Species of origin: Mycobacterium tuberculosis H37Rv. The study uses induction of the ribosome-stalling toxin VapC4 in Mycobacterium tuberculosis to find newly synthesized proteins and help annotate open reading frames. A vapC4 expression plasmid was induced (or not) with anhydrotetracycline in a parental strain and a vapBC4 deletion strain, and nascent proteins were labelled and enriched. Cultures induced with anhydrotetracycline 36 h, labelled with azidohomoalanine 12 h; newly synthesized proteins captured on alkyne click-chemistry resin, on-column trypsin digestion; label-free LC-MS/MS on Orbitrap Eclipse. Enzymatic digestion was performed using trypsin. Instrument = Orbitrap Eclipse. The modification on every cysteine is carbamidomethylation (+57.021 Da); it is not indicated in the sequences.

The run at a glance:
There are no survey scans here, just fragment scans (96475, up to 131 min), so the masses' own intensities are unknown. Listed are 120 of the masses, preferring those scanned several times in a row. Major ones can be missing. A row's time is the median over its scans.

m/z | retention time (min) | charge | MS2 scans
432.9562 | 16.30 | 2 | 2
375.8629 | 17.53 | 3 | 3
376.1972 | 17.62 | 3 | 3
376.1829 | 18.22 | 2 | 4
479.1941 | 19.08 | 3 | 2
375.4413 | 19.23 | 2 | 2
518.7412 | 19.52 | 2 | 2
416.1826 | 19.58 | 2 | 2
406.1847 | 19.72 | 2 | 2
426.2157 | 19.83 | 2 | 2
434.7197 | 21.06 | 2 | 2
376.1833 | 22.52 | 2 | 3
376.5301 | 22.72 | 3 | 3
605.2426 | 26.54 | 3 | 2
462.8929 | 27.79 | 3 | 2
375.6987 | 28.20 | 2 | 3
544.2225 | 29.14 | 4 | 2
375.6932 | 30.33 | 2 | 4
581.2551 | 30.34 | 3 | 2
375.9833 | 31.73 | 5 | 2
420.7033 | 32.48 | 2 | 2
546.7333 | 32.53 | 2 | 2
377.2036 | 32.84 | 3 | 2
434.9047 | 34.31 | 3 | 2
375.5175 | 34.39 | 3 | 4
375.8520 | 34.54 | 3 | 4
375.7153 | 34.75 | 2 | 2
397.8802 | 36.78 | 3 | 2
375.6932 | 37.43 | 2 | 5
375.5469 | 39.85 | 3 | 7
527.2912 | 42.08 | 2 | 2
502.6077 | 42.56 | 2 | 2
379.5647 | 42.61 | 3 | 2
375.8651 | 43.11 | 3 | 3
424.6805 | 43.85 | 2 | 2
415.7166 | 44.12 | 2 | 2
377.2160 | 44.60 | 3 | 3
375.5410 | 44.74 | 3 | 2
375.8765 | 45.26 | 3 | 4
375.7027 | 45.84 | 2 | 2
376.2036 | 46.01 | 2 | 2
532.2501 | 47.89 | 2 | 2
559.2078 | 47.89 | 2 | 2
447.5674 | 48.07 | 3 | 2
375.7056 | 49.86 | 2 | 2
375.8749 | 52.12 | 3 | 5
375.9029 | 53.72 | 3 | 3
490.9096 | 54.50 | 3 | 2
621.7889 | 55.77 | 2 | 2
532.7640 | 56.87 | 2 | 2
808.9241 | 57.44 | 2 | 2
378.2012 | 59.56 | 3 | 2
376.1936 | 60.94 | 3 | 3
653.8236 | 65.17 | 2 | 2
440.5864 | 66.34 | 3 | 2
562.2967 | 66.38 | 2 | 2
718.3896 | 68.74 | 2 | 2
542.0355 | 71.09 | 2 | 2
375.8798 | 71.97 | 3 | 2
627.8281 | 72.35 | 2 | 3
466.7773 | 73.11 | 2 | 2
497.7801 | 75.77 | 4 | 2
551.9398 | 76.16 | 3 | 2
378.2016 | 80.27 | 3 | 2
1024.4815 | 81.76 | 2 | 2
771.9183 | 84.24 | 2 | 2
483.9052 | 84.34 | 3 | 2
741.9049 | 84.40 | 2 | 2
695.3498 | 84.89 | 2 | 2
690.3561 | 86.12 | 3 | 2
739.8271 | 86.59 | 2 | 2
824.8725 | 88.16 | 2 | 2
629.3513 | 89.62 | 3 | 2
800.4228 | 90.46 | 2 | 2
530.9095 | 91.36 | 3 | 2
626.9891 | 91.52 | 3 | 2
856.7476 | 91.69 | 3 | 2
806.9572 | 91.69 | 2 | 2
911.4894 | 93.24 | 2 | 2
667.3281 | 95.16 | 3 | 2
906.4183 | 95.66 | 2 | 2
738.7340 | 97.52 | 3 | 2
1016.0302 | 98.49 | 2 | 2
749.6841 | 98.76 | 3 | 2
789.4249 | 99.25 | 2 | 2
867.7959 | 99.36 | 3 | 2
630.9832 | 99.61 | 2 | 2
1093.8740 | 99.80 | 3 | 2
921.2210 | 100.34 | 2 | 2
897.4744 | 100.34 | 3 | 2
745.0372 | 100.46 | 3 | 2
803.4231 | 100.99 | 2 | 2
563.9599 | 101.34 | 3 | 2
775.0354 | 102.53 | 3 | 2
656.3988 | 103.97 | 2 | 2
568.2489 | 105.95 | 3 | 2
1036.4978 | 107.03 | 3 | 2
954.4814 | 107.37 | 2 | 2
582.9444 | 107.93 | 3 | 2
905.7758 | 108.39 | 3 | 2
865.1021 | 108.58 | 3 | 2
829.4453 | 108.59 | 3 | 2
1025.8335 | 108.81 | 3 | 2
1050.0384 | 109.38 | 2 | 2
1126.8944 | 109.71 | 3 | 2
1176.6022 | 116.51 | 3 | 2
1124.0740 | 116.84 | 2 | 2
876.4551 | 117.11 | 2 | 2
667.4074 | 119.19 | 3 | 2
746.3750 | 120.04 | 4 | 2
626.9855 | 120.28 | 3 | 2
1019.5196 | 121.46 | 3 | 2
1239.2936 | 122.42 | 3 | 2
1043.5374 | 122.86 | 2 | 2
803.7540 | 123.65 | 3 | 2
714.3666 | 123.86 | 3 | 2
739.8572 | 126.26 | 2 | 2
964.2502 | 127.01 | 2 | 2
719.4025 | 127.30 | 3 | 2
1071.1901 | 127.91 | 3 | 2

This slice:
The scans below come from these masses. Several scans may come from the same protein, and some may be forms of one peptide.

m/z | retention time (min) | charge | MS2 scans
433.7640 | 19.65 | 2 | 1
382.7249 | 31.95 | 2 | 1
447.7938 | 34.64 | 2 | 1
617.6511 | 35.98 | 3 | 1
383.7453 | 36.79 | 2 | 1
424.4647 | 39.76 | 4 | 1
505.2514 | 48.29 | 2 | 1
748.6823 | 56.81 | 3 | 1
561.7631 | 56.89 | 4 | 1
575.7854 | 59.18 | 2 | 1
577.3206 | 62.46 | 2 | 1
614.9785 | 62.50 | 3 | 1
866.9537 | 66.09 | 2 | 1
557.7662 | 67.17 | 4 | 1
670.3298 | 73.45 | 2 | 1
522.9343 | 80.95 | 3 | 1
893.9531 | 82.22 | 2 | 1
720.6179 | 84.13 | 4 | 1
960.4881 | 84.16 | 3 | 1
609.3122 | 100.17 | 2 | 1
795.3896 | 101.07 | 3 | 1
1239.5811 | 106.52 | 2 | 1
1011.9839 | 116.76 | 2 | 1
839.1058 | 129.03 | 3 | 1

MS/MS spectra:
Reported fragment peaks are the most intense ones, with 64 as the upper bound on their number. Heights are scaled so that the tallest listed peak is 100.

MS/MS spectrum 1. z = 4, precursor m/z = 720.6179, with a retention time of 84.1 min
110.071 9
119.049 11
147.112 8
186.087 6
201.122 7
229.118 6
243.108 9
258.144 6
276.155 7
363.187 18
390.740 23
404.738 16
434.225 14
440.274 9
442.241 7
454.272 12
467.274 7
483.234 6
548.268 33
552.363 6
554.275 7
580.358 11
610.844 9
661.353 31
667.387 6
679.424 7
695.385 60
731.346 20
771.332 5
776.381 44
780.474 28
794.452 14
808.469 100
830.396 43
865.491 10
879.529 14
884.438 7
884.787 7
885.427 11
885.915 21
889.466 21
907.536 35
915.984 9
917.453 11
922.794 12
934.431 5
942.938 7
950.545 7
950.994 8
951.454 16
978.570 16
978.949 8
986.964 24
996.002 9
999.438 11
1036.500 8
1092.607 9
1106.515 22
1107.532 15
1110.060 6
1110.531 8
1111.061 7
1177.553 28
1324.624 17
What each peak is: 110.071 -> immonium H, 147.112 -> y1+, 186.087 -> int. AN, 201.122 -> a2+, 229.118 -> b2+, 243.108 -> int. NQ, 258.144 -> a3+, 276.155 -> y2+, 363.187 -> y3+, 404.738 -> b8++, 434.225 -> y4+, 442.241 -> b4+, 454.272 -> b9++, 483.234 -> int. PTHF, 548.268 -> y5+, 554.275 -> int. PTHFA, 610.844 -> b12++, 661.353 -> y6+, 667.387 -> a7+, 695.385 -> b7+, 731.346 -> y13++, 776.381 -> y7+, 780.474 -> a8+, 808.469 -> b8+, 830.396 -> y15++, 885.427 -> y16-H2O++, 885.915 -> y16-NH3++, 889.466 -> y8+, 907.536 -> b9+, 915.984 -> b18++, 922.794 -> y26+++, 942.938 -> y17-NH3++, 951.454 -> y17++, 978.570 -> b10+, 986.964 -> y18++, 996.002 -> b19++, 1036.500 -> y19++, 1092.607 -> b11+, 1106.515 -> y10+, 1110.060 -> b21++, 1177.553 -> y11+, 1324.624 -> y12+
Peptide: IDGRPVGIVANQPTHFAGCLDINASEK
Confidence: 99%
Other candidates: none

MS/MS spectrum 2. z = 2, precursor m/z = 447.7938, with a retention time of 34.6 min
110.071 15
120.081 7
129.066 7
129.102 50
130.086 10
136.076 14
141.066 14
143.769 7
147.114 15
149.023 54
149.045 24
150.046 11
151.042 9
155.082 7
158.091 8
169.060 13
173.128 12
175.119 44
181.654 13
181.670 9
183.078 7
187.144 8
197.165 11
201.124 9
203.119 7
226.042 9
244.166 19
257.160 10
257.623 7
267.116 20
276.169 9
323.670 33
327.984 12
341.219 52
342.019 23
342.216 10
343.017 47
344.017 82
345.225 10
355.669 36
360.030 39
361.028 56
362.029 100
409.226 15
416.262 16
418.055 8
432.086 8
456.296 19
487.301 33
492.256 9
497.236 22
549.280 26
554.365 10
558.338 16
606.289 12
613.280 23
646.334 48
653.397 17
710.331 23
What each peak is: 129.102 -> y1-H2O+, 130.086 -> y1-NH3+, 147.114 -> y1+, 244.166 -> y2+, 341.219 -> y3+, 554.365 -> b5+, 653.397 -> y6+
Peptide: KIAQLPPK
Confidence: 90%
Other candidates: none
Probable second peptide in the scan: EGAKEPATAAAAVR, 3+, precursor 447.91. Ions: 175.119 -> y1+, 345.225 -> y3+, 416.262 -> y4+, 487.301 -> y5+, 558.338 -> y6+

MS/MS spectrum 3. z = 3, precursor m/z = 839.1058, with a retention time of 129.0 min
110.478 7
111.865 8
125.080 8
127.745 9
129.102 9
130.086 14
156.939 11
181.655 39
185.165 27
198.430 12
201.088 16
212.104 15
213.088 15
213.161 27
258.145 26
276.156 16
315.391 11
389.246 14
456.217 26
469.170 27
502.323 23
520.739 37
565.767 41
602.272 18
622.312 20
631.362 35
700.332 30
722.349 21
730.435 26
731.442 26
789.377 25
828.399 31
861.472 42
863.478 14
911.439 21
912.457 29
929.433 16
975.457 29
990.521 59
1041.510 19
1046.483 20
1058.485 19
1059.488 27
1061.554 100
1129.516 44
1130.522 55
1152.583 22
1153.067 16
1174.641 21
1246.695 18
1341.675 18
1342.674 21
What each peak is: 129.102 -> y1-H2O+, 130.086 -> y1-NH3+, 185.165 -> a2+, 213.161 -> b2+, 258.145 -> y2-H2O+, 276.156 -> y2+, 389.246 -> y3+, 502.323 -> y4+, 631.362 -> y5+, 700.332 -> int. PPQDYV, 730.435 -> y6+, 861.472 -> y7+, 990.521 -> y8+, 1061.554 -> y9+, 1174.641 -> y10+, 1341.675 -> b13+, 1342.674 -> b13+ iso1
Peptide: VLPPQDYVGATEAIAEMVELIEK
Confidence: 90%
Other candidates: none

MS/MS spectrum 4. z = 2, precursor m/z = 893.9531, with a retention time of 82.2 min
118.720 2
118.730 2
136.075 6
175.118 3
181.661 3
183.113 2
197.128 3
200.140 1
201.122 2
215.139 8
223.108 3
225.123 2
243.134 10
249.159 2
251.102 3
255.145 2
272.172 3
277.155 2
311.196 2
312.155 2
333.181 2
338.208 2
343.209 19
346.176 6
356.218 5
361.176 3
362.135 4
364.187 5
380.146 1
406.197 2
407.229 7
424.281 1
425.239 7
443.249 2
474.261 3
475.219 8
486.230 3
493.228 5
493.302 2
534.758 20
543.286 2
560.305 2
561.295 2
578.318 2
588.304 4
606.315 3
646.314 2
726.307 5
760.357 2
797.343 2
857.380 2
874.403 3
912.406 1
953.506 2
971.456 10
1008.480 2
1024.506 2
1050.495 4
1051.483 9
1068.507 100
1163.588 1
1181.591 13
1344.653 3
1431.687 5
What each peak is: 136.075 -> immonium Y, 175.118 -> y1+, 183.113 -> int. LS-H2O, 201.122 -> int. LS, 215.139 -> a2+, 223.108 -> int. SY-CO, 225.123 -> b2-H2O+, 243.134 -> b2+, 249.159 -> int. YL-CO, 251.102 -> int. SY, 255.145 -> y2-NH3+, 272.172 -> y2+, 277.155 -> int. YL, 338.208 -> b3-H2O+, 343.209 -> y3+, 346.176 -> int. LSY-H2O, 356.218 -> b3+, 364.187 -> int. LSY, 425.239 -> b4-H2O+, 443.249 -> b4+, 486.230 -> y9++, 534.758 -> y10++, 578.318 -> a5+, 588.304 -> b5-H2O+, 606.315 -> b5+, 646.314 -> y6+, 760.357 -> y7+, 857.380 -> y8-NH3+, 874.403 -> y8+, 971.456 -> y9+, 1050.495 -> y10-H2O+, 1051.483 -> y10-NH3+, 1068.507 -> y10+, 1163.588 -> y11-H2O+, 1181.591 -> y11+, 1344.653 -> y12+, 1431.687 -> y13+
Peptide: ELLSYLPPNNSTDAPR
Confidence: 99%
Other candidates: none

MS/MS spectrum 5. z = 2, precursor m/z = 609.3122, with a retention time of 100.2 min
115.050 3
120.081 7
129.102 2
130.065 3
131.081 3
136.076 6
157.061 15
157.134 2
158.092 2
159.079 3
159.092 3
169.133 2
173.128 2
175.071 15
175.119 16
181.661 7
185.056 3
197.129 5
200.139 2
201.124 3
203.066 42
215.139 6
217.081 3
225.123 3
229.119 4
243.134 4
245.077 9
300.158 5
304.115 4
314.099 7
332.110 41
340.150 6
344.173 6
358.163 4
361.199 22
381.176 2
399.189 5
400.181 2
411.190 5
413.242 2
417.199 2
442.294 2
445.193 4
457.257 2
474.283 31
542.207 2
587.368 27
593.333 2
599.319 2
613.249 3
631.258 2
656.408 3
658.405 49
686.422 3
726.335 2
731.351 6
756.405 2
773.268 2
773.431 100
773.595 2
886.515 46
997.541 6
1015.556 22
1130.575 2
What each peak is: 158.092 -> y1-NH3+, 159.092 -> immonium W, 175.071 -> a2+, 175.119 -> y1+, 185.056 -> b2-H2O+, 201.124 -> int. LD-CO, 203.066 -> b2+, 215.139 -> int. EL-CO, 217.081 -> int. DE-CO, 225.123 -> int. EL-H2O, 229.119 -> int. LD, 243.134 -> int. EL, 245.077 -> int. DE, 300.158 -> int. LDA, 304.115 -> a3+, 314.099 -> b3-H2O+, 332.110 -> b3+, 340.150 -> int. DEL-H2O, 344.173 -> y2-NH3+, 358.163 -> int. DEL, 361.199 -> y2+, 413.242 -> int. LDAL, 417.199 -> a4+, 445.193 -> b4+, 457.257 -> y3-NH3+, 474.283 -> y3+, 542.207 -> b5-H2O+, 587.368 -> y4+, 613.249 -> b6-H2O+, 631.258 -> b6+, 658.405 -> y5+, 726.335 -> b7-H2O+, 756.405 -> y6-NH3+, 773.431 -> y6+, 886.515 -> y7+, 997.541 -> y8-H2O+, 1015.556 -> y8+, 1130.575 -> y9+
Peptide: SDELDALLWR
Confidence: 99%
Other candidates: none

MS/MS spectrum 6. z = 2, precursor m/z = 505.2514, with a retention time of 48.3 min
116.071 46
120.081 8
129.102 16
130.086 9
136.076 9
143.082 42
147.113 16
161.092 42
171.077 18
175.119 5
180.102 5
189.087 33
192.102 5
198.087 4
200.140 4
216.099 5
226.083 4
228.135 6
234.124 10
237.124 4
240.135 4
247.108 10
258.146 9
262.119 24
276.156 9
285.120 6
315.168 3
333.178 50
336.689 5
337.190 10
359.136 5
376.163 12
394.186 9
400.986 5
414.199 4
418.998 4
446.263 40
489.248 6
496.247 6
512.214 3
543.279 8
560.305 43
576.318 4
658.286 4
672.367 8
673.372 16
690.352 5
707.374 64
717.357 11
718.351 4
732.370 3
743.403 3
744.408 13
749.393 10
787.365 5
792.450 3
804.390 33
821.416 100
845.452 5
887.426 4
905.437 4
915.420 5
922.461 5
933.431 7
What each peak is: 120.081 -> immonium F, 129.102 -> y1-H2O+, 130.086 -> y1-NH3+, 147.113 -> y1+, 161.092 -> a2+, 171.077 -> b2-H2O+, 189.087 -> b2+, 198.087 -> int. TN-H2O, 200.140 -> int. NL-CO, 216.099 -> int. TN, 228.135 -> int. NL, 234.124 -> int. NF-CO, 258.146 -> y2-H2O+, 262.119 -> int. NF, 276.156 -> y2+, 285.120 -> b3-H2O+, 315.168 -> y3-H2O+, 333.178 -> y3+, 376.163 -> int. NFN, 414.199 -> int. NLGE, 446.263 -> y4+, 489.248 -> int. NFNL, 496.247 -> p-H2O++, 543.279 -> y5-NH3+, 560.305 -> y5+, 690.352 -> y6-NH3+, 707.374 -> y6+, 804.390 -> y7-NH3+, 821.416 -> y7+, 905.437 -> y8-NH3+, 922.461 -> y8+
Peptide: STNFNLGEK
Confidence: 99%
Other candidates: none

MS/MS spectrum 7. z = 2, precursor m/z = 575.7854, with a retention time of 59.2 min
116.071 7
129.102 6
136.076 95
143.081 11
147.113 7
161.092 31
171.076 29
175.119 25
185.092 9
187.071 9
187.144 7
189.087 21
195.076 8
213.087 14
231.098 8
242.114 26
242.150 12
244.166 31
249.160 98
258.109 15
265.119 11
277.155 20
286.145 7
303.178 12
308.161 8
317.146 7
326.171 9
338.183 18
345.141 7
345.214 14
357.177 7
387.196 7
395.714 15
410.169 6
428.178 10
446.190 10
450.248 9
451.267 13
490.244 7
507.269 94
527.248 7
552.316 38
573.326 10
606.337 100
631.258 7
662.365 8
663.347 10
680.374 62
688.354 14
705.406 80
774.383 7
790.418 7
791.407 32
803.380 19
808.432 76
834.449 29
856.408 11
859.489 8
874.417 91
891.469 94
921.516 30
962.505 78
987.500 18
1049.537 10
What each peak is: 129.102 -> y1-H2O+, 136.076 -> immonium Y, 147.113 -> y1+, 244.166 -> y2+, 249.160 -> a2+, 277.155 -> b2+, 345.214 -> y3+, 573.326 -> y5+, 688.354 -> y6+, 803.380 -> y7+, 856.408 -> y8-H2O+, 874.417 -> y8+, 987.500 -> y9+
Peptide: YLADDLDTPK
Confidence: 99%
Other candidates: none
Probable second peptide in the scan: TSAGEVVGFGAR, 2+, precursor 575.80. Ions: 175.119 -> y1+, 189.087 -> b2+, 303.178 -> y3+, 317.146 -> b4+, 446.190 -> b5+, 450.248 -> y4+, 507.269 -> y5+, 606.337 -> y6+, 705.406 -> y7+, 834.449 -> y8+, 891.469 -> y9+, 962.505 -> y10+, 1049.537 -> y11+

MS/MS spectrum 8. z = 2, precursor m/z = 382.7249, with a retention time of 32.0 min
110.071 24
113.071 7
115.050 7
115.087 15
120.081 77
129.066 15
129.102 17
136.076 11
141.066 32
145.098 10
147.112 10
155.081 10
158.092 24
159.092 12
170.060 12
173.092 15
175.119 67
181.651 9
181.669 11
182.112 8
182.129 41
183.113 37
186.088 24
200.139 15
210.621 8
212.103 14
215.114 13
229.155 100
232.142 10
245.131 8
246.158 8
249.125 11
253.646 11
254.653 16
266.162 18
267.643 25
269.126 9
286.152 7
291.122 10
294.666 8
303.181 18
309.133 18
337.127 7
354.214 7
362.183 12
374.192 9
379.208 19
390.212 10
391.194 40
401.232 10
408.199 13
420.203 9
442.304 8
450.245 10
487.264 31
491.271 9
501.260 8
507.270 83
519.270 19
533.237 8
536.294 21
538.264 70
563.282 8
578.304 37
What each peak is: 110.071 -> immonium H, 229.155 -> y2+, 266.162 -> b2+, 420.203 -> b4-NH3+, 519.270 -> b5-NH3+, 536.294 -> b5+
Peptide: KHGNVPL
Confidence: 65%
Other candidates: anything else (35%)

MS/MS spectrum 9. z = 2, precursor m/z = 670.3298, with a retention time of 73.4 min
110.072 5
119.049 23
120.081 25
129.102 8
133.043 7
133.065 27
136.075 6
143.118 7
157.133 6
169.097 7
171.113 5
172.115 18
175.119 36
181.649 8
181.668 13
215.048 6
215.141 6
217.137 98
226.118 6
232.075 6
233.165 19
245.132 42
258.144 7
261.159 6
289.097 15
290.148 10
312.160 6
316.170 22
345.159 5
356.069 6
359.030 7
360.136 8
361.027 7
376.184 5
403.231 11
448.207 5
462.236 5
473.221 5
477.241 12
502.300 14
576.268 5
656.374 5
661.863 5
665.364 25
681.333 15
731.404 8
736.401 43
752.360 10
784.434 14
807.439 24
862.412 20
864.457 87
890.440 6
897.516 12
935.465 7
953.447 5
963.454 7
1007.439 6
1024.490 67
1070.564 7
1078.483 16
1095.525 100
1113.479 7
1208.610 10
What each peak is: 133.043 -> immonium C(cam), 136.075 -> immonium Y, 175.119 -> y1+, 217.137 -> a2+, 232.075 -> int. AC, 245.132 -> b2+, 289.097 -> int. ACG, 290.148 -> y2+, 316.170 -> b3+, 345.159 -> int. LAC, 360.136 -> int. ACGA, 403.231 -> y3+, 502.300 -> y4+, 665.364 -> y5+, 736.401 -> y6+, 807.439 -> y7+, 864.457 -> y8+, 1024.490 -> y9+, 1095.525 -> y10+, 1208.610 -> y11+
Peptide: MLACGAAYVIDR
Confidence: 99%
Other candidates: none
Probable second peptide in the scan: LRSDAIAGLCNSAGFGTSGR, 3+, precursor 670.67. Ions: 477.241 -> y5+, 656.374 -> b6+, 681.333 -> y7+, 784.434 -> b8+, 897.516 -> b9+, 953.447 -> y10+, 1113.479 -> y11+

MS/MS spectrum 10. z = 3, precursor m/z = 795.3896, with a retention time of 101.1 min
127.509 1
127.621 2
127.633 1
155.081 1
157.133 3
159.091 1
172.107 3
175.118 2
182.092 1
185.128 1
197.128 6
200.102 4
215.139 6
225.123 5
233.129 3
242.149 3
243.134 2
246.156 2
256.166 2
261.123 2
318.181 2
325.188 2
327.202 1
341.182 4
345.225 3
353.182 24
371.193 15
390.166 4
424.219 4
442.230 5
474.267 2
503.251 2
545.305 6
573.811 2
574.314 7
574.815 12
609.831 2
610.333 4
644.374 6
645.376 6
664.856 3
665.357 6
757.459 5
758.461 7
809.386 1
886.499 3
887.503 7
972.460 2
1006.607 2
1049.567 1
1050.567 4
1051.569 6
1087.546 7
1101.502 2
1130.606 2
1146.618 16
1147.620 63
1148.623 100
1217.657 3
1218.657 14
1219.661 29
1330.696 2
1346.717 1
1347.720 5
What each peak is: 157.133 -> a2+, 159.091 -> immonium W, 185.128 -> b2+, 256.166 -> b3+, 327.202 -> b4+, 809.386 -> y9+, 972.460 -> y10+, 1101.502 -> y11+
Peptide: AIAALDGWVTDAVEYGGHDAGAPK
Confidence: 85%
Other candidates: anything else (15%)
Probable second peptide in the scan: ELQAPYELVAEVAR, 2+, precursor 794.42. Ions: 175.118 -> y1+, 243.134 -> b2+, 246.156 -> y2+, 345.225 -> y3+, 371.193 -> b3+, 442.230 -> b4+, 474.267 -> y4+, 545.305 -> y5+, 644.374 -> y6+, 757.459 -> y7+, 886.499 -> y8+, 1049.567 -> y9+, 1146.618 -> y10+, 1217.657 -> y11+

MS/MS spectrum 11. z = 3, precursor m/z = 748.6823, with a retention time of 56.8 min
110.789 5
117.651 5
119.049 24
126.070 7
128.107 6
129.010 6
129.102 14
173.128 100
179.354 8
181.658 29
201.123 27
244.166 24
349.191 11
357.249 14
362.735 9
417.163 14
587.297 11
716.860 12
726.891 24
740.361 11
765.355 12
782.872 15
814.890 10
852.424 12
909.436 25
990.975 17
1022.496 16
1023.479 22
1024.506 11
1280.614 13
What each peak is: 129.102 -> y1-H2O+, 173.128 -> a2+, 201.123 -> b2+, 349.191 -> y3+, 417.163 -> int. TGEE, 587.297 -> y5+, 852.424 -> y8+, 909.436 -> y9+, 1280.614 -> y12+
Peptide: TVTGEEVTM(+15.99)EELGGAHTHMAK
Confidence: 90%
Other candidates: none

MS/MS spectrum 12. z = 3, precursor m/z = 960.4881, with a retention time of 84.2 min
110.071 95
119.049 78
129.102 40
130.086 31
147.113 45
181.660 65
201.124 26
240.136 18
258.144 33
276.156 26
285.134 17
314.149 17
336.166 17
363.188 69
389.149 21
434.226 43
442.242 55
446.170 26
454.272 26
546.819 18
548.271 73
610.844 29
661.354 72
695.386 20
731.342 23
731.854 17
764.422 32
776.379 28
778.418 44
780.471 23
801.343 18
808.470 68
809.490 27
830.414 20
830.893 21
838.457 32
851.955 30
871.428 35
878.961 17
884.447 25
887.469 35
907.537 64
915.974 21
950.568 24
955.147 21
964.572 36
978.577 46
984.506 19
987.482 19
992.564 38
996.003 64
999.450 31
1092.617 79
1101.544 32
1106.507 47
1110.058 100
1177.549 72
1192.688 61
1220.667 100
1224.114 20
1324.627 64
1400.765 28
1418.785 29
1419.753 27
Same neutral mass as scan 1, at another charge and at about the same time. Shared peaks include that scan's y4+, y5+, y6+, y7+, y10+, y11+, y12+ and y13++.
What each peak is: 110.071 -> immonium H, 129.102 -> y1-H2O+, 130.086 -> y1-NH3+, 147.113 -> y1+, 201.124 -> a2+, 258.144 -> a3+, 276.156 -> y2+, 285.134 -> int. HF, 314.149 -> int. ANQ, 336.166 -> int. PTH, 363.188 -> y3+, 389.149 -> int. CLD, 434.226 -> y4+, 442.242 -> b4+, 446.170 -> int. GCLD, 454.272 -> b9++, 546.819 -> b11++, 548.271 -> y5+, 610.844 -> b12++, 661.354 -> y6+, 695.386 -> b7+, 731.342 -> y13++, 776.379 -> y7+, 778.418 -> b15++, 780.471 -> a8+, 808.470 -> b8+, 851.955 -> b16++, 878.961 -> b17-NH3++, 884.447 -> y25+++, 887.469 -> b17++, 907.537 -> b9+, 915.974 -> b18++, 978.577 -> b10+, 987.482 -> b19-NH3++, 996.003 -> b19++, 1092.617 -> b11+, 1101.544 -> b21-NH3++, 1106.507 -> y10+, 1110.058 -> b21++, 1177.549 -> y11+, 1192.688 -> a12+, 1220.667 -> b12+, 1324.627 -> y12+, 1400.765 -> b14-H2O+, 1418.785 -> b14+
Peptide: IDGRPVGIVANQPTHFAGCLDINASEK
Confidence: 99%
Other candidates: none

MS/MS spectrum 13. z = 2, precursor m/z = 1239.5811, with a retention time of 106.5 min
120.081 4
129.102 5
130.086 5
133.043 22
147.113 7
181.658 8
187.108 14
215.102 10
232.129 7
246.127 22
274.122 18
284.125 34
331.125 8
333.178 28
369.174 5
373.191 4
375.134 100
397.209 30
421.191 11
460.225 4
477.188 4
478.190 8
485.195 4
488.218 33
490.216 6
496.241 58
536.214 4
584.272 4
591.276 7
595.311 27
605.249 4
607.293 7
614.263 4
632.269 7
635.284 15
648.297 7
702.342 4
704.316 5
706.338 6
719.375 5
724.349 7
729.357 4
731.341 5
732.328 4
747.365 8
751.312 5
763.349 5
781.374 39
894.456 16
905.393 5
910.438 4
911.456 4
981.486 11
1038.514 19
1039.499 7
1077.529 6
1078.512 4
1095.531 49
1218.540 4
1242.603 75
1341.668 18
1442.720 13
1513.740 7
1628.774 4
What each peak is: 120.081 -> immonium F, 129.102 -> y1-H2O+, 130.086 -> y1-NH3+, 133.043 -> immonium C(cam), 147.113 -> y1+, 187.108 -> a2+, 215.102 -> b2+, 246.127 -> int. CI-CO, 274.122 -> int. CI, 331.125 -> int. SQD, 333.178 -> y3+, 373.191 -> int. VCI, 375.134 -> b3+, 421.191 -> int. CIF, 460.225 -> a4+, 478.190 -> int. FSQD, 488.218 -> b4+, 496.241 -> y4+, 595.311 -> y5+, 607.293 -> a5+, 635.284 -> b5+, 704.316 -> b6-H2O+, 706.338 -> y6-H2O+, 724.349 -> y6+, 781.374 -> y7+, 894.456 -> y8+, 981.486 -> y9+, 1038.514 -> y10+, 1077.529 -> y11-H2O+, 1078.512 -> y11-NH3+, 1095.531 -> y11+, 1218.540 -> b11-H2O+, 1242.603 -> y12+, 1341.668 -> y13+, 1442.720 -> y14+, 1513.740 -> y15+, 1628.774 -> y16+
Peptide: DVCIFSQDATVFGGSLGEVYGEK
Confidence: 99%
Other candidates: none

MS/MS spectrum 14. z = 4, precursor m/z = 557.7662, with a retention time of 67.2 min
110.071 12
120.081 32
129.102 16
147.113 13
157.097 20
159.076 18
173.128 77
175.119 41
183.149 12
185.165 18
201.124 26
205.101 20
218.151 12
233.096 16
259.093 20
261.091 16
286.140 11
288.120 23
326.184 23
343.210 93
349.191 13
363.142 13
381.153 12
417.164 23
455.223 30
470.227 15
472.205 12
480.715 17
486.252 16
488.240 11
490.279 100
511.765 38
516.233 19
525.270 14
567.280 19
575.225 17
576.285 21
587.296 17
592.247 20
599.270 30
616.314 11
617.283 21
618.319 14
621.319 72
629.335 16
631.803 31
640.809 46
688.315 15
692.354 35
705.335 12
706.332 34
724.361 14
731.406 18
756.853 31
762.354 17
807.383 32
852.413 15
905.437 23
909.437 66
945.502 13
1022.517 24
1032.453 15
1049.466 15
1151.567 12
Relative to scan 11, this peptide measures about 15.99 Da lighter. The peaks in common include that scan's b2+, y3+, y5+, y8+ and y9+.
What each peak is: 110.071 -> immonium H, 129.102 -> y1-H2O+, 147.113 -> y1+, 159.076 -> int. TG, 173.128 -> a2+, 201.124 -> b2+, 205.101 -> int. TM-CO, 218.151 -> y2+, 233.096 -> int. TM, 259.093 -> int. EE, 261.091 -> int. ME, 288.120 -> int. TGE, 349.191 -> y3+, 417.164 -> int. TGEE, 455.223 -> y9++, 470.227 -> b5-H2O+, 486.252 -> y4+, 488.240 -> b5+, 511.765 -> y10++, 567.280 -> y11-H2O++, 576.285 -> y11++, 587.296 -> y5+, 599.270 -> b6-H2O+, 617.283 -> b6+, 631.803 -> y12-H2O++, 640.809 -> y12++, 706.332 -> y13++, 724.361 -> y6+, 756.853 -> y14++, 852.413 -> y8+, 909.437 -> y9+, 1022.517 -> y10+, 1032.453 -> b20-H2O++, 1151.567 -> y11+
Peptide: TVTGEEVTMEELGGAHTHMAK
Confidence: 99%
Other candidates: none
Probable second peptide in the scan: QDHPNIGTDAMFPAR, 3+, precursor 557.26. Ions: 175.119 -> y1+, 343.210 -> y3+, 381.153 -> b3+, 490.279 -> y4+, 592.247 -> b5+, 621.319 -> y5+, 692.354 -> y6+, 705.335 -> b6+, 762.354 -> b7+, 807.383 -> y7+, 1049.466 -> b10+

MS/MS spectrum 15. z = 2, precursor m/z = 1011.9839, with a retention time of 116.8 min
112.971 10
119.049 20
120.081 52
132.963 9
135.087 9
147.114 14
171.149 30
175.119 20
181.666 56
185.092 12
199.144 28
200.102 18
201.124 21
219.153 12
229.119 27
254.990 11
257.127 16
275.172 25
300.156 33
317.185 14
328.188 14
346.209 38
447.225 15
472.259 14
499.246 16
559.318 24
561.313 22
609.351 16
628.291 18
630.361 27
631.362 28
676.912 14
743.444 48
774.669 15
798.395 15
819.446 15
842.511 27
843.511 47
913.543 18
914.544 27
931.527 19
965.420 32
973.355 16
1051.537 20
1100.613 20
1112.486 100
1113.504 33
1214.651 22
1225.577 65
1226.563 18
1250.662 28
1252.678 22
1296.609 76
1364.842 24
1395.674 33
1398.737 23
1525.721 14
What each peak is: 120.081 -> immonium F, 175.119 -> y1+, 201.124 -> a2+, 229.119 -> b2+, 300.156 -> b3+, 499.246 -> b5+, 561.313 -> y5+, 628.291 -> b6+, 798.395 -> b8+, 965.420 -> y8+, 1112.486 -> y9+, 1225.577 -> y10+, 1296.609 -> y11+, 1395.674 -> y12+
Peptide: DLAQAEVALFCEDMAALR
Confidence: 99%
Other candidates: none
Probable second peptide in the scan: VVEAFAPAHVVEFFATTDGQAVLANVAGAK, 3+, precursor 1010.53. Ions: 147.114 -> y1+, 199.144 -> b2+, 275.172 -> y3+, 328.188 -> b3+, 346.209 -> y4+, 559.318 -> y6+, 630.361 -> y7+, 743.444 -> y8+, 842.511 -> y9+, 913.543 -> y10+

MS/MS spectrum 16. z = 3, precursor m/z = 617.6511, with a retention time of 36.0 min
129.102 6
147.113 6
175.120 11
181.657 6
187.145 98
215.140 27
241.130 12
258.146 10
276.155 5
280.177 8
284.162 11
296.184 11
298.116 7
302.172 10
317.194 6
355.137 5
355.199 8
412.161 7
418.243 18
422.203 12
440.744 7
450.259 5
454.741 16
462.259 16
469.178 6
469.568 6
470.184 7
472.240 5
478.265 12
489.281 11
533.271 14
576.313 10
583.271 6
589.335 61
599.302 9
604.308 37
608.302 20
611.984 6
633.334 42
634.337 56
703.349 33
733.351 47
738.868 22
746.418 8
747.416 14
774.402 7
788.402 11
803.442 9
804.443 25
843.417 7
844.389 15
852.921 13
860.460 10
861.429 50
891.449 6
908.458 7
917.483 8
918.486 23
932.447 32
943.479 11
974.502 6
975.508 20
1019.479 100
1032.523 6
What each peak is: 129.102 -> y1-H2O+, 147.113 -> y1+, 258.146 -> y2-H2O+, 276.155 -> y2+, 296.184 -> b2-NH3+, 454.741 -> b7++, 472.240 -> y9++, 611.984 -> p-NH3+++, 703.349 -> b12++, 738.868 -> b13++, 788.402 -> b14++, 852.921 -> b15++, 891.449 -> b7-NH3+, 943.479 -> y9+
Peptide: RREESLHPVGEDAVEK
Confidence: 90%
Other candidates: none

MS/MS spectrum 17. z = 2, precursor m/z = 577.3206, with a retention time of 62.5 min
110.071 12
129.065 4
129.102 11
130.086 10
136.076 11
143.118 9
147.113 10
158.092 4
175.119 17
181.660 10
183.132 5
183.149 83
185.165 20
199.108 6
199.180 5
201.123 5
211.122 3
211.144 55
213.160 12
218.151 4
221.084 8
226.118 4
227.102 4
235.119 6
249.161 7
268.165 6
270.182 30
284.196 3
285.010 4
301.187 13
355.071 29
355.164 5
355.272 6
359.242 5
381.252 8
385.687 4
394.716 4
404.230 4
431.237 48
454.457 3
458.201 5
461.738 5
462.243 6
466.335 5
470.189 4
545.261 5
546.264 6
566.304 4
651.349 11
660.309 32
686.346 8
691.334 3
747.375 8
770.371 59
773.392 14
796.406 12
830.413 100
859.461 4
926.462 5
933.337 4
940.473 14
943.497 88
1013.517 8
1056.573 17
What each peak is: 129.065 -> int. GA, 158.092 -> y1-NH3+, 175.119 -> y1+, 183.149 -> a2+, 211.144 -> b2+, 284.196 -> int. LIG, 381.252 -> b4+, 431.237 -> y5+, 546.264 -> y6+, 660.309 -> y7+, 773.392 -> y8+, 830.413 -> y9+, 943.497 -> y10+, 1056.573 -> y11+
Peptide: PLIGINDGAGAR
Confidence: 99%
Other candidates: none

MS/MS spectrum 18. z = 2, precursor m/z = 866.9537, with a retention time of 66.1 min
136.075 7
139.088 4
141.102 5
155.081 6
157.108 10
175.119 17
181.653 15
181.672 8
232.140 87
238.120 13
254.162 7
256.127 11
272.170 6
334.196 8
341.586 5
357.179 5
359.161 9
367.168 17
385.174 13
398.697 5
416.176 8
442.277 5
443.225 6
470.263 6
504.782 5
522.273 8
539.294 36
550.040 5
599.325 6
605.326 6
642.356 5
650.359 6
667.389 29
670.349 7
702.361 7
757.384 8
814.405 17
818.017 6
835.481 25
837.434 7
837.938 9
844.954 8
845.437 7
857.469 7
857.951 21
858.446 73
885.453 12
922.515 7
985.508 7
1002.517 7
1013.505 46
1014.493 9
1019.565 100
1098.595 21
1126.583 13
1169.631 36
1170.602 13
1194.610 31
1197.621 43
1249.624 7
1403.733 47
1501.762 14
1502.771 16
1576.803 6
What each peak is: 136.075 -> immonium Y, 157.108 -> y1-H2O+, 175.119 -> y1+, 232.140 -> y2+, 254.162 -> b2+, 443.225 -> y4-NH3+, 522.273 -> b5-NH3+, 539.294 -> b5+, 857.951 -> p-H2O++, 858.446 -> p-NH3++, 1194.610 -> y12+, 1501.762 -> b15+, 1502.771 -> b15+ iso1, 1576.803 -> y16+
Peptide: RPLGDGVVTGYGTIDGR
Confidence: 90%
Other candidates: none
Probable second peptide in the scan: LRAEEASGAQLAPGTEPSPAPLGQPR, 3+, precursor 867.45. Ions: 272.170 -> y2+, 667.389 -> y6+, 670.349 -> b6+, 757.384 -> b7+, 814.405 -> b8+, 835.481 -> y8+, 922.515 -> y9+, 1013.505 -> b10+, 1019.565 -> y10+, 1126.583 -> b11+, 1197.621 -> b12+, 1403.733 -> y14+

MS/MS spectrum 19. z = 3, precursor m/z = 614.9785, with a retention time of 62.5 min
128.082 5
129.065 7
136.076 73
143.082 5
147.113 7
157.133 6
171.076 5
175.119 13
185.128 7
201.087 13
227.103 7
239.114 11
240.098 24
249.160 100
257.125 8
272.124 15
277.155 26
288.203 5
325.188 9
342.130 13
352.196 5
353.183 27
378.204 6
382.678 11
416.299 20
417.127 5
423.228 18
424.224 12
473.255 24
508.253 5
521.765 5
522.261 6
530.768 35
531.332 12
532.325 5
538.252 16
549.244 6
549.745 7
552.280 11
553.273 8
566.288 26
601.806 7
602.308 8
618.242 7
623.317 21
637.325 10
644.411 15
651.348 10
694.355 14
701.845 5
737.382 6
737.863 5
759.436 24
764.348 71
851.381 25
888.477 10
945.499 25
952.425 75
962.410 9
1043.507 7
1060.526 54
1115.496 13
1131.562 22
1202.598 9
What each peak is: 143.082 -> int. AA, 157.133 -> int. LA-CO, 175.119 -> y1+, 185.128 -> int. LA, 201.087 -> int. AE, 239.114 -> b2-H2O+, 240.098 -> b2-NH3+, 257.125 -> b2+, 272.124 -> int. AEA, 288.203 -> y2+, 352.196 -> b3-H2O+, 353.183 -> b3-NH3+, 416.299 -> y3+, 417.127 -> int. N(+0.98)GED, 424.224 -> b4-NH3+, 473.255 -> y8++, 521.765 -> y9-H2O++, 522.261 -> y9-NH3++, 530.768 -> y9++, 531.332 -> y4+, 552.280 -> b5-H2O+, 566.288 -> y10++, 601.806 -> y11++, 602.308 -> y11++ iso1, 623.317 -> b6-H2O+, 637.325 -> y12++, 644.411 -> y5+, 694.355 -> b7-H2O+, 701.845 -> y13++, 759.436 -> y6+, 888.477 -> y7+, 945.499 -> y8+, 1043.507 -> y9-NH3+, 1060.526 -> y9+, 1131.562 -> y10+, 1202.598 -> y11+
Peptide: QQLAEAAAN(+0.98)GEDIDKLR
Confidence: 99%
Other candidates: none

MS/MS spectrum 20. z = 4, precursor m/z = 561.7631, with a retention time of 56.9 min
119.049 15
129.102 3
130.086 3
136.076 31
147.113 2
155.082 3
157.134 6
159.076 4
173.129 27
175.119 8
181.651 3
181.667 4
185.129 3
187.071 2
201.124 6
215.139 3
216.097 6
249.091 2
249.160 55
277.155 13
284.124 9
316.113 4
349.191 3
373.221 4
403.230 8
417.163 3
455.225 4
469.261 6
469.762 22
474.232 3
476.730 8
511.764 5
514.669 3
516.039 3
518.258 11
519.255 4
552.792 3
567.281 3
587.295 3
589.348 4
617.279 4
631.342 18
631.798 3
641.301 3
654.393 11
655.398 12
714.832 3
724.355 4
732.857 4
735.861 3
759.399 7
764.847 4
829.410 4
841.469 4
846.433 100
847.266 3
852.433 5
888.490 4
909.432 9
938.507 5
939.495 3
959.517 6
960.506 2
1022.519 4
The same neutral mass as scan 11, in a different charge state and at about the same time. Recurring here: scan 11's b2+, y3+, y5+ and y9+.
What each peak is: 129.102 -> y1-H2O+, 130.086 -> y1-NH3+, 147.113 -> y1+, 173.129 -> a2+, 201.124 -> b2+, 349.191 -> y3+, 455.225 -> y9++, 511.764 -> y10++, 567.281 -> y11-H2O++, 587.295 -> y5+, 617.279 -> b6+, 631.798 -> y12-H2O++, 724.355 -> y6+, 764.847 -> y14++, 909.432 -> y9+, 1022.519 -> y10+
Peptide: TVTGEEVTM(+15.99)EELGGAHTHMAK
Confidence: 90%
Other candidates: none
Probable second peptide in the scan: YISQIDVER, 2+, precursor 561.79. Ions: 175.119 -> y1+, 277.155 -> b2+, 403.230 -> y3+, 518.258 -> y4+, 631.342 -> y5+, 759.399 -> y6+, 846.433 -> y7+, 959.517 -> y8+

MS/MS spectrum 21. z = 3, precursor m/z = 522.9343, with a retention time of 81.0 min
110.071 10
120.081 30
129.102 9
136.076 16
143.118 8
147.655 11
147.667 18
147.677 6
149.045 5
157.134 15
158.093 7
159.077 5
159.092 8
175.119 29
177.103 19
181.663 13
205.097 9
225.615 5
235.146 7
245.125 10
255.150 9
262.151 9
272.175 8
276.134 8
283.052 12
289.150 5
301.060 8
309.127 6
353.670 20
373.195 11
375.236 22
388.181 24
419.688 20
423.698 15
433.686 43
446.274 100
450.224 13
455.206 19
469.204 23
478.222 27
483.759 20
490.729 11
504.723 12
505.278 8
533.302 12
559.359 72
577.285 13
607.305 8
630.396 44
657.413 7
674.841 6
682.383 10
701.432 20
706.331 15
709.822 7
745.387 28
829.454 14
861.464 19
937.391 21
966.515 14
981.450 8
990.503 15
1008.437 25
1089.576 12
What each peak is: 110.071 -> immonium H, 158.093 -> y1-NH3+, 159.092 -> immonium W, 175.119 -> y1+, 245.125 -> y2-NH3+, 262.151 -> y2+, 289.150 -> b5++, 353.670 -> b6++, 375.236 -> y3+, 433.686 -> b7++, 446.274 -> y4+, 450.224 -> a4+, 469.204 -> b8++, 478.222 -> b4+, 504.723 -> b9++, 559.359 -> y5+, 577.285 -> b5+, 630.396 -> y6+, 701.432 -> y7+, 706.331 -> b6+, 861.464 -> y8+, 990.503 -> y9+, 1008.437 -> b9+, 1089.576 -> y10+
Peptide: PGWHVECAAIALSR
Confidence: 99%
Other candidates: none

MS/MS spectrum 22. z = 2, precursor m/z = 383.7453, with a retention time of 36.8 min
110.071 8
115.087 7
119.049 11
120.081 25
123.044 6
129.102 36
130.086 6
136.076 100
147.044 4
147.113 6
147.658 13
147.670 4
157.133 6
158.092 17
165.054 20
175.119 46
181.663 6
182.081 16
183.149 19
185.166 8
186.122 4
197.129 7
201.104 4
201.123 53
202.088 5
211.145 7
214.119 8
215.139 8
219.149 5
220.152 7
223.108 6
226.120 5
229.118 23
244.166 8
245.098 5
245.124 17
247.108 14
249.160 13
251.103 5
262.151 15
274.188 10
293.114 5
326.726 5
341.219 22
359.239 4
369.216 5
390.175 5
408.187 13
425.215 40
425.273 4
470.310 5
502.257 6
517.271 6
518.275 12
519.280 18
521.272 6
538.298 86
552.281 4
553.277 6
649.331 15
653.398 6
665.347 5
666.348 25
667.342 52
Relative to scan 2, this peptide measures about 128.10 Da lighter. Recurring here: that scan's y1+, y2+, y3+ and y6+.
What each peak is: 129.102 -> y1-H2O+, 130.086 -> y1-NH3+, 147.113 -> y1+, 157.133 -> a2+, 244.166 -> y2+, 341.219 -> y3+, 653.398 -> y6+
Peptide: IAQLPPK
Confidence: 90%
Other candidates: none

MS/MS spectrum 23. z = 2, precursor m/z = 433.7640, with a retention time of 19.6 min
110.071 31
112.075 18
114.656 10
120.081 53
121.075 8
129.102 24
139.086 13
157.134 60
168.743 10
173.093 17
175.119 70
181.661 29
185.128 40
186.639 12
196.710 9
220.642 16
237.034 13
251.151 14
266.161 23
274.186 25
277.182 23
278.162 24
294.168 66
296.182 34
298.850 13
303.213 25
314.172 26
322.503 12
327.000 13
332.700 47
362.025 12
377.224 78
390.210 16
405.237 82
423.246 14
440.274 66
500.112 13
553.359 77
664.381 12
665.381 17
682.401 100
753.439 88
What each peak is: 110.071 -> immonium H, 157.134 -> a2+, 175.119 -> y1+, 185.128 -> b2+, 251.151 -> int. LH, 266.161 -> int. HK, 277.182 -> y4++, 303.213 -> y2+, 314.172 -> b3+, 332.700 -> y5-H2O++, 377.224 -> y6++, 423.246 -> y3-NH3+, 440.274 -> y3+, 553.359 -> y4+, 664.381 -> y5-H2O+, 665.381 -> y5-NH3+, 682.401 -> y5+, 753.439 -> y6+
Peptide: LAELHKR
Confidence: 99%
Other candidates: none

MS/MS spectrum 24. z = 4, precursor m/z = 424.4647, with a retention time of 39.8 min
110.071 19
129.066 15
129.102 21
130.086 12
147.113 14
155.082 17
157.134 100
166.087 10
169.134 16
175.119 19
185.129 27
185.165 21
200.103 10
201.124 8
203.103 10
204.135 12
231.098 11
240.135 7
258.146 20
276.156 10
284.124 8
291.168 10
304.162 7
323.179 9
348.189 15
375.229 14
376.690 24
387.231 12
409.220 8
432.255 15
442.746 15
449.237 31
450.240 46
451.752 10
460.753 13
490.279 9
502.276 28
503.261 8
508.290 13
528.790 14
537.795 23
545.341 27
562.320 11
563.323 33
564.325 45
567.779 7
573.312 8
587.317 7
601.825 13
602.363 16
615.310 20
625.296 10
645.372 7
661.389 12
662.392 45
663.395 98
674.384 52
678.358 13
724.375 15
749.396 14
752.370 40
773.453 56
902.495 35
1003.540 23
Relative to scan 16, the neutral mass is about 156.10 Da lighter. Shared peaks include that scan's y1+ and y2+. Shifted by that mass, divided by the ion's charge: that scan's b7++ to 376.690 (b6++ here), b12++ to 625.296 (b11++ here).
What each peak is: 110.071 -> immonium H, 129.102 -> y1-H2O+, 130.086 -> y1-NH3+, 147.113 -> y1+, 258.146 -> y2-H2O+, 276.156 -> y2+, 375.229 -> y3+, 376.690 -> b6++, 503.261 -> b9++, 567.779 -> b10++, 587.317 -> a5+, 615.310 -> b5+, 625.296 -> b11++, 724.375 -> a6+, 752.370 -> b6+
Peptide: REESLHPVGEDAVEK
Confidence: 99%
Other candidates: none
Probable second peptide in the scan: AGAATEVELKER, 3+, precursor 425.23. Ions: 129.066 -> b2+, 175.119 -> y1+, 200.103 -> b3+, 304.162 -> y2+, 432.255 -> y3+, 545.341 -> y4+, 674.384 -> y5+, 773.453 -> y6+, 902.495 -> y7+, 1003.540 -> y8+

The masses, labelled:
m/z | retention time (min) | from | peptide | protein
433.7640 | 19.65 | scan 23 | LAELHKR | accD5
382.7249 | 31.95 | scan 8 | KHGNVPL (uncertain) | accD5, if the peptide is right
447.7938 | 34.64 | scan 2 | KIAQLPPK | accD5
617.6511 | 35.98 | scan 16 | RREESLHPVGEDAVEK | accD5
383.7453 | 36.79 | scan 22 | IAQLPPK | accD5
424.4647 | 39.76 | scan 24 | REESLHPVGEDAVEK | accD5
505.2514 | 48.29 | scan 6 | STNFNLGEK | accD5
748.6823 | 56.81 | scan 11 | TVTGEEVTM(+15.99)EELGGAHTHMAK | accD5
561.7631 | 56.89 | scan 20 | TVTGEEVTM(+15.99)EELGGAHTHMAK | accD5
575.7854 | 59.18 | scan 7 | YLADDLDTPK | mshC
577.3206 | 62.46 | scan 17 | PLIGINDGAGAR | accD5
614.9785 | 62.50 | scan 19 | QQLAEAAAN(+0.98)GEDIDKLR | accD5
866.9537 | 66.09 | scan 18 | RPLGDGVVTGYGTIDGR | accD5
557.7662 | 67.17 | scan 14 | TVTGEEVTMEELGGAHTHMAK | accD5
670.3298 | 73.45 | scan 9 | MLACGAAYVIDR | mshC
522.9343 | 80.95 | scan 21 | PGWHVECAAIALSR | mshC
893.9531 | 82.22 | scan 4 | ELLSYLPPNNSTDAPR | accD5
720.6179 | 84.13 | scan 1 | IDGRPVGIVANQPTHFAGCLDINASEK | accD5
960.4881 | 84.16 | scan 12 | IDGRPVGIVANQPTHFAGCLDINASEK | accD5
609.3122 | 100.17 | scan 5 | SDELDALLWR | mshC
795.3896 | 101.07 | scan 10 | AIAALDGWVTDAVEYGGHDAGAPK | mshC
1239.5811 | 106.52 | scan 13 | DVCIFSQDATVFGGSLGEVYGEK | accD5
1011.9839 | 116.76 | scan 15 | DLAQAEVALFCEDMAALR | mshC
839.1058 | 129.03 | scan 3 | VLPPQDYVGATEAIAEMVELIEK | mshC

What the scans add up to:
- Scans 1, 2, 4, 6, 11, 12, 13, 14, 16, 17, 18, 19, 20, 22, 23 and 24: 13 peptides of Biotin-dependent acetyl-/propionyl-coenzyme A carboxylase beta5 subunit (accD5, P9WQH7). These scans cover residues 29-50, 83-131, 145-156, 224-244, 264-279, 344-370, 472-488 and 534-541 of its 548 residues. Scan 8 may belong here too.
- Scans 3, 5, 7, 9, 10, 15 and 21: 7 peptides of L-cysteine:1D-myo-inositol 2-amino-2-deoxy-alpha-D-glucopyranoside ligase (mshC, P9WJM9). These scans cover residues 102-154, 200-209, 227-240 and 367-400 of its 414 residues.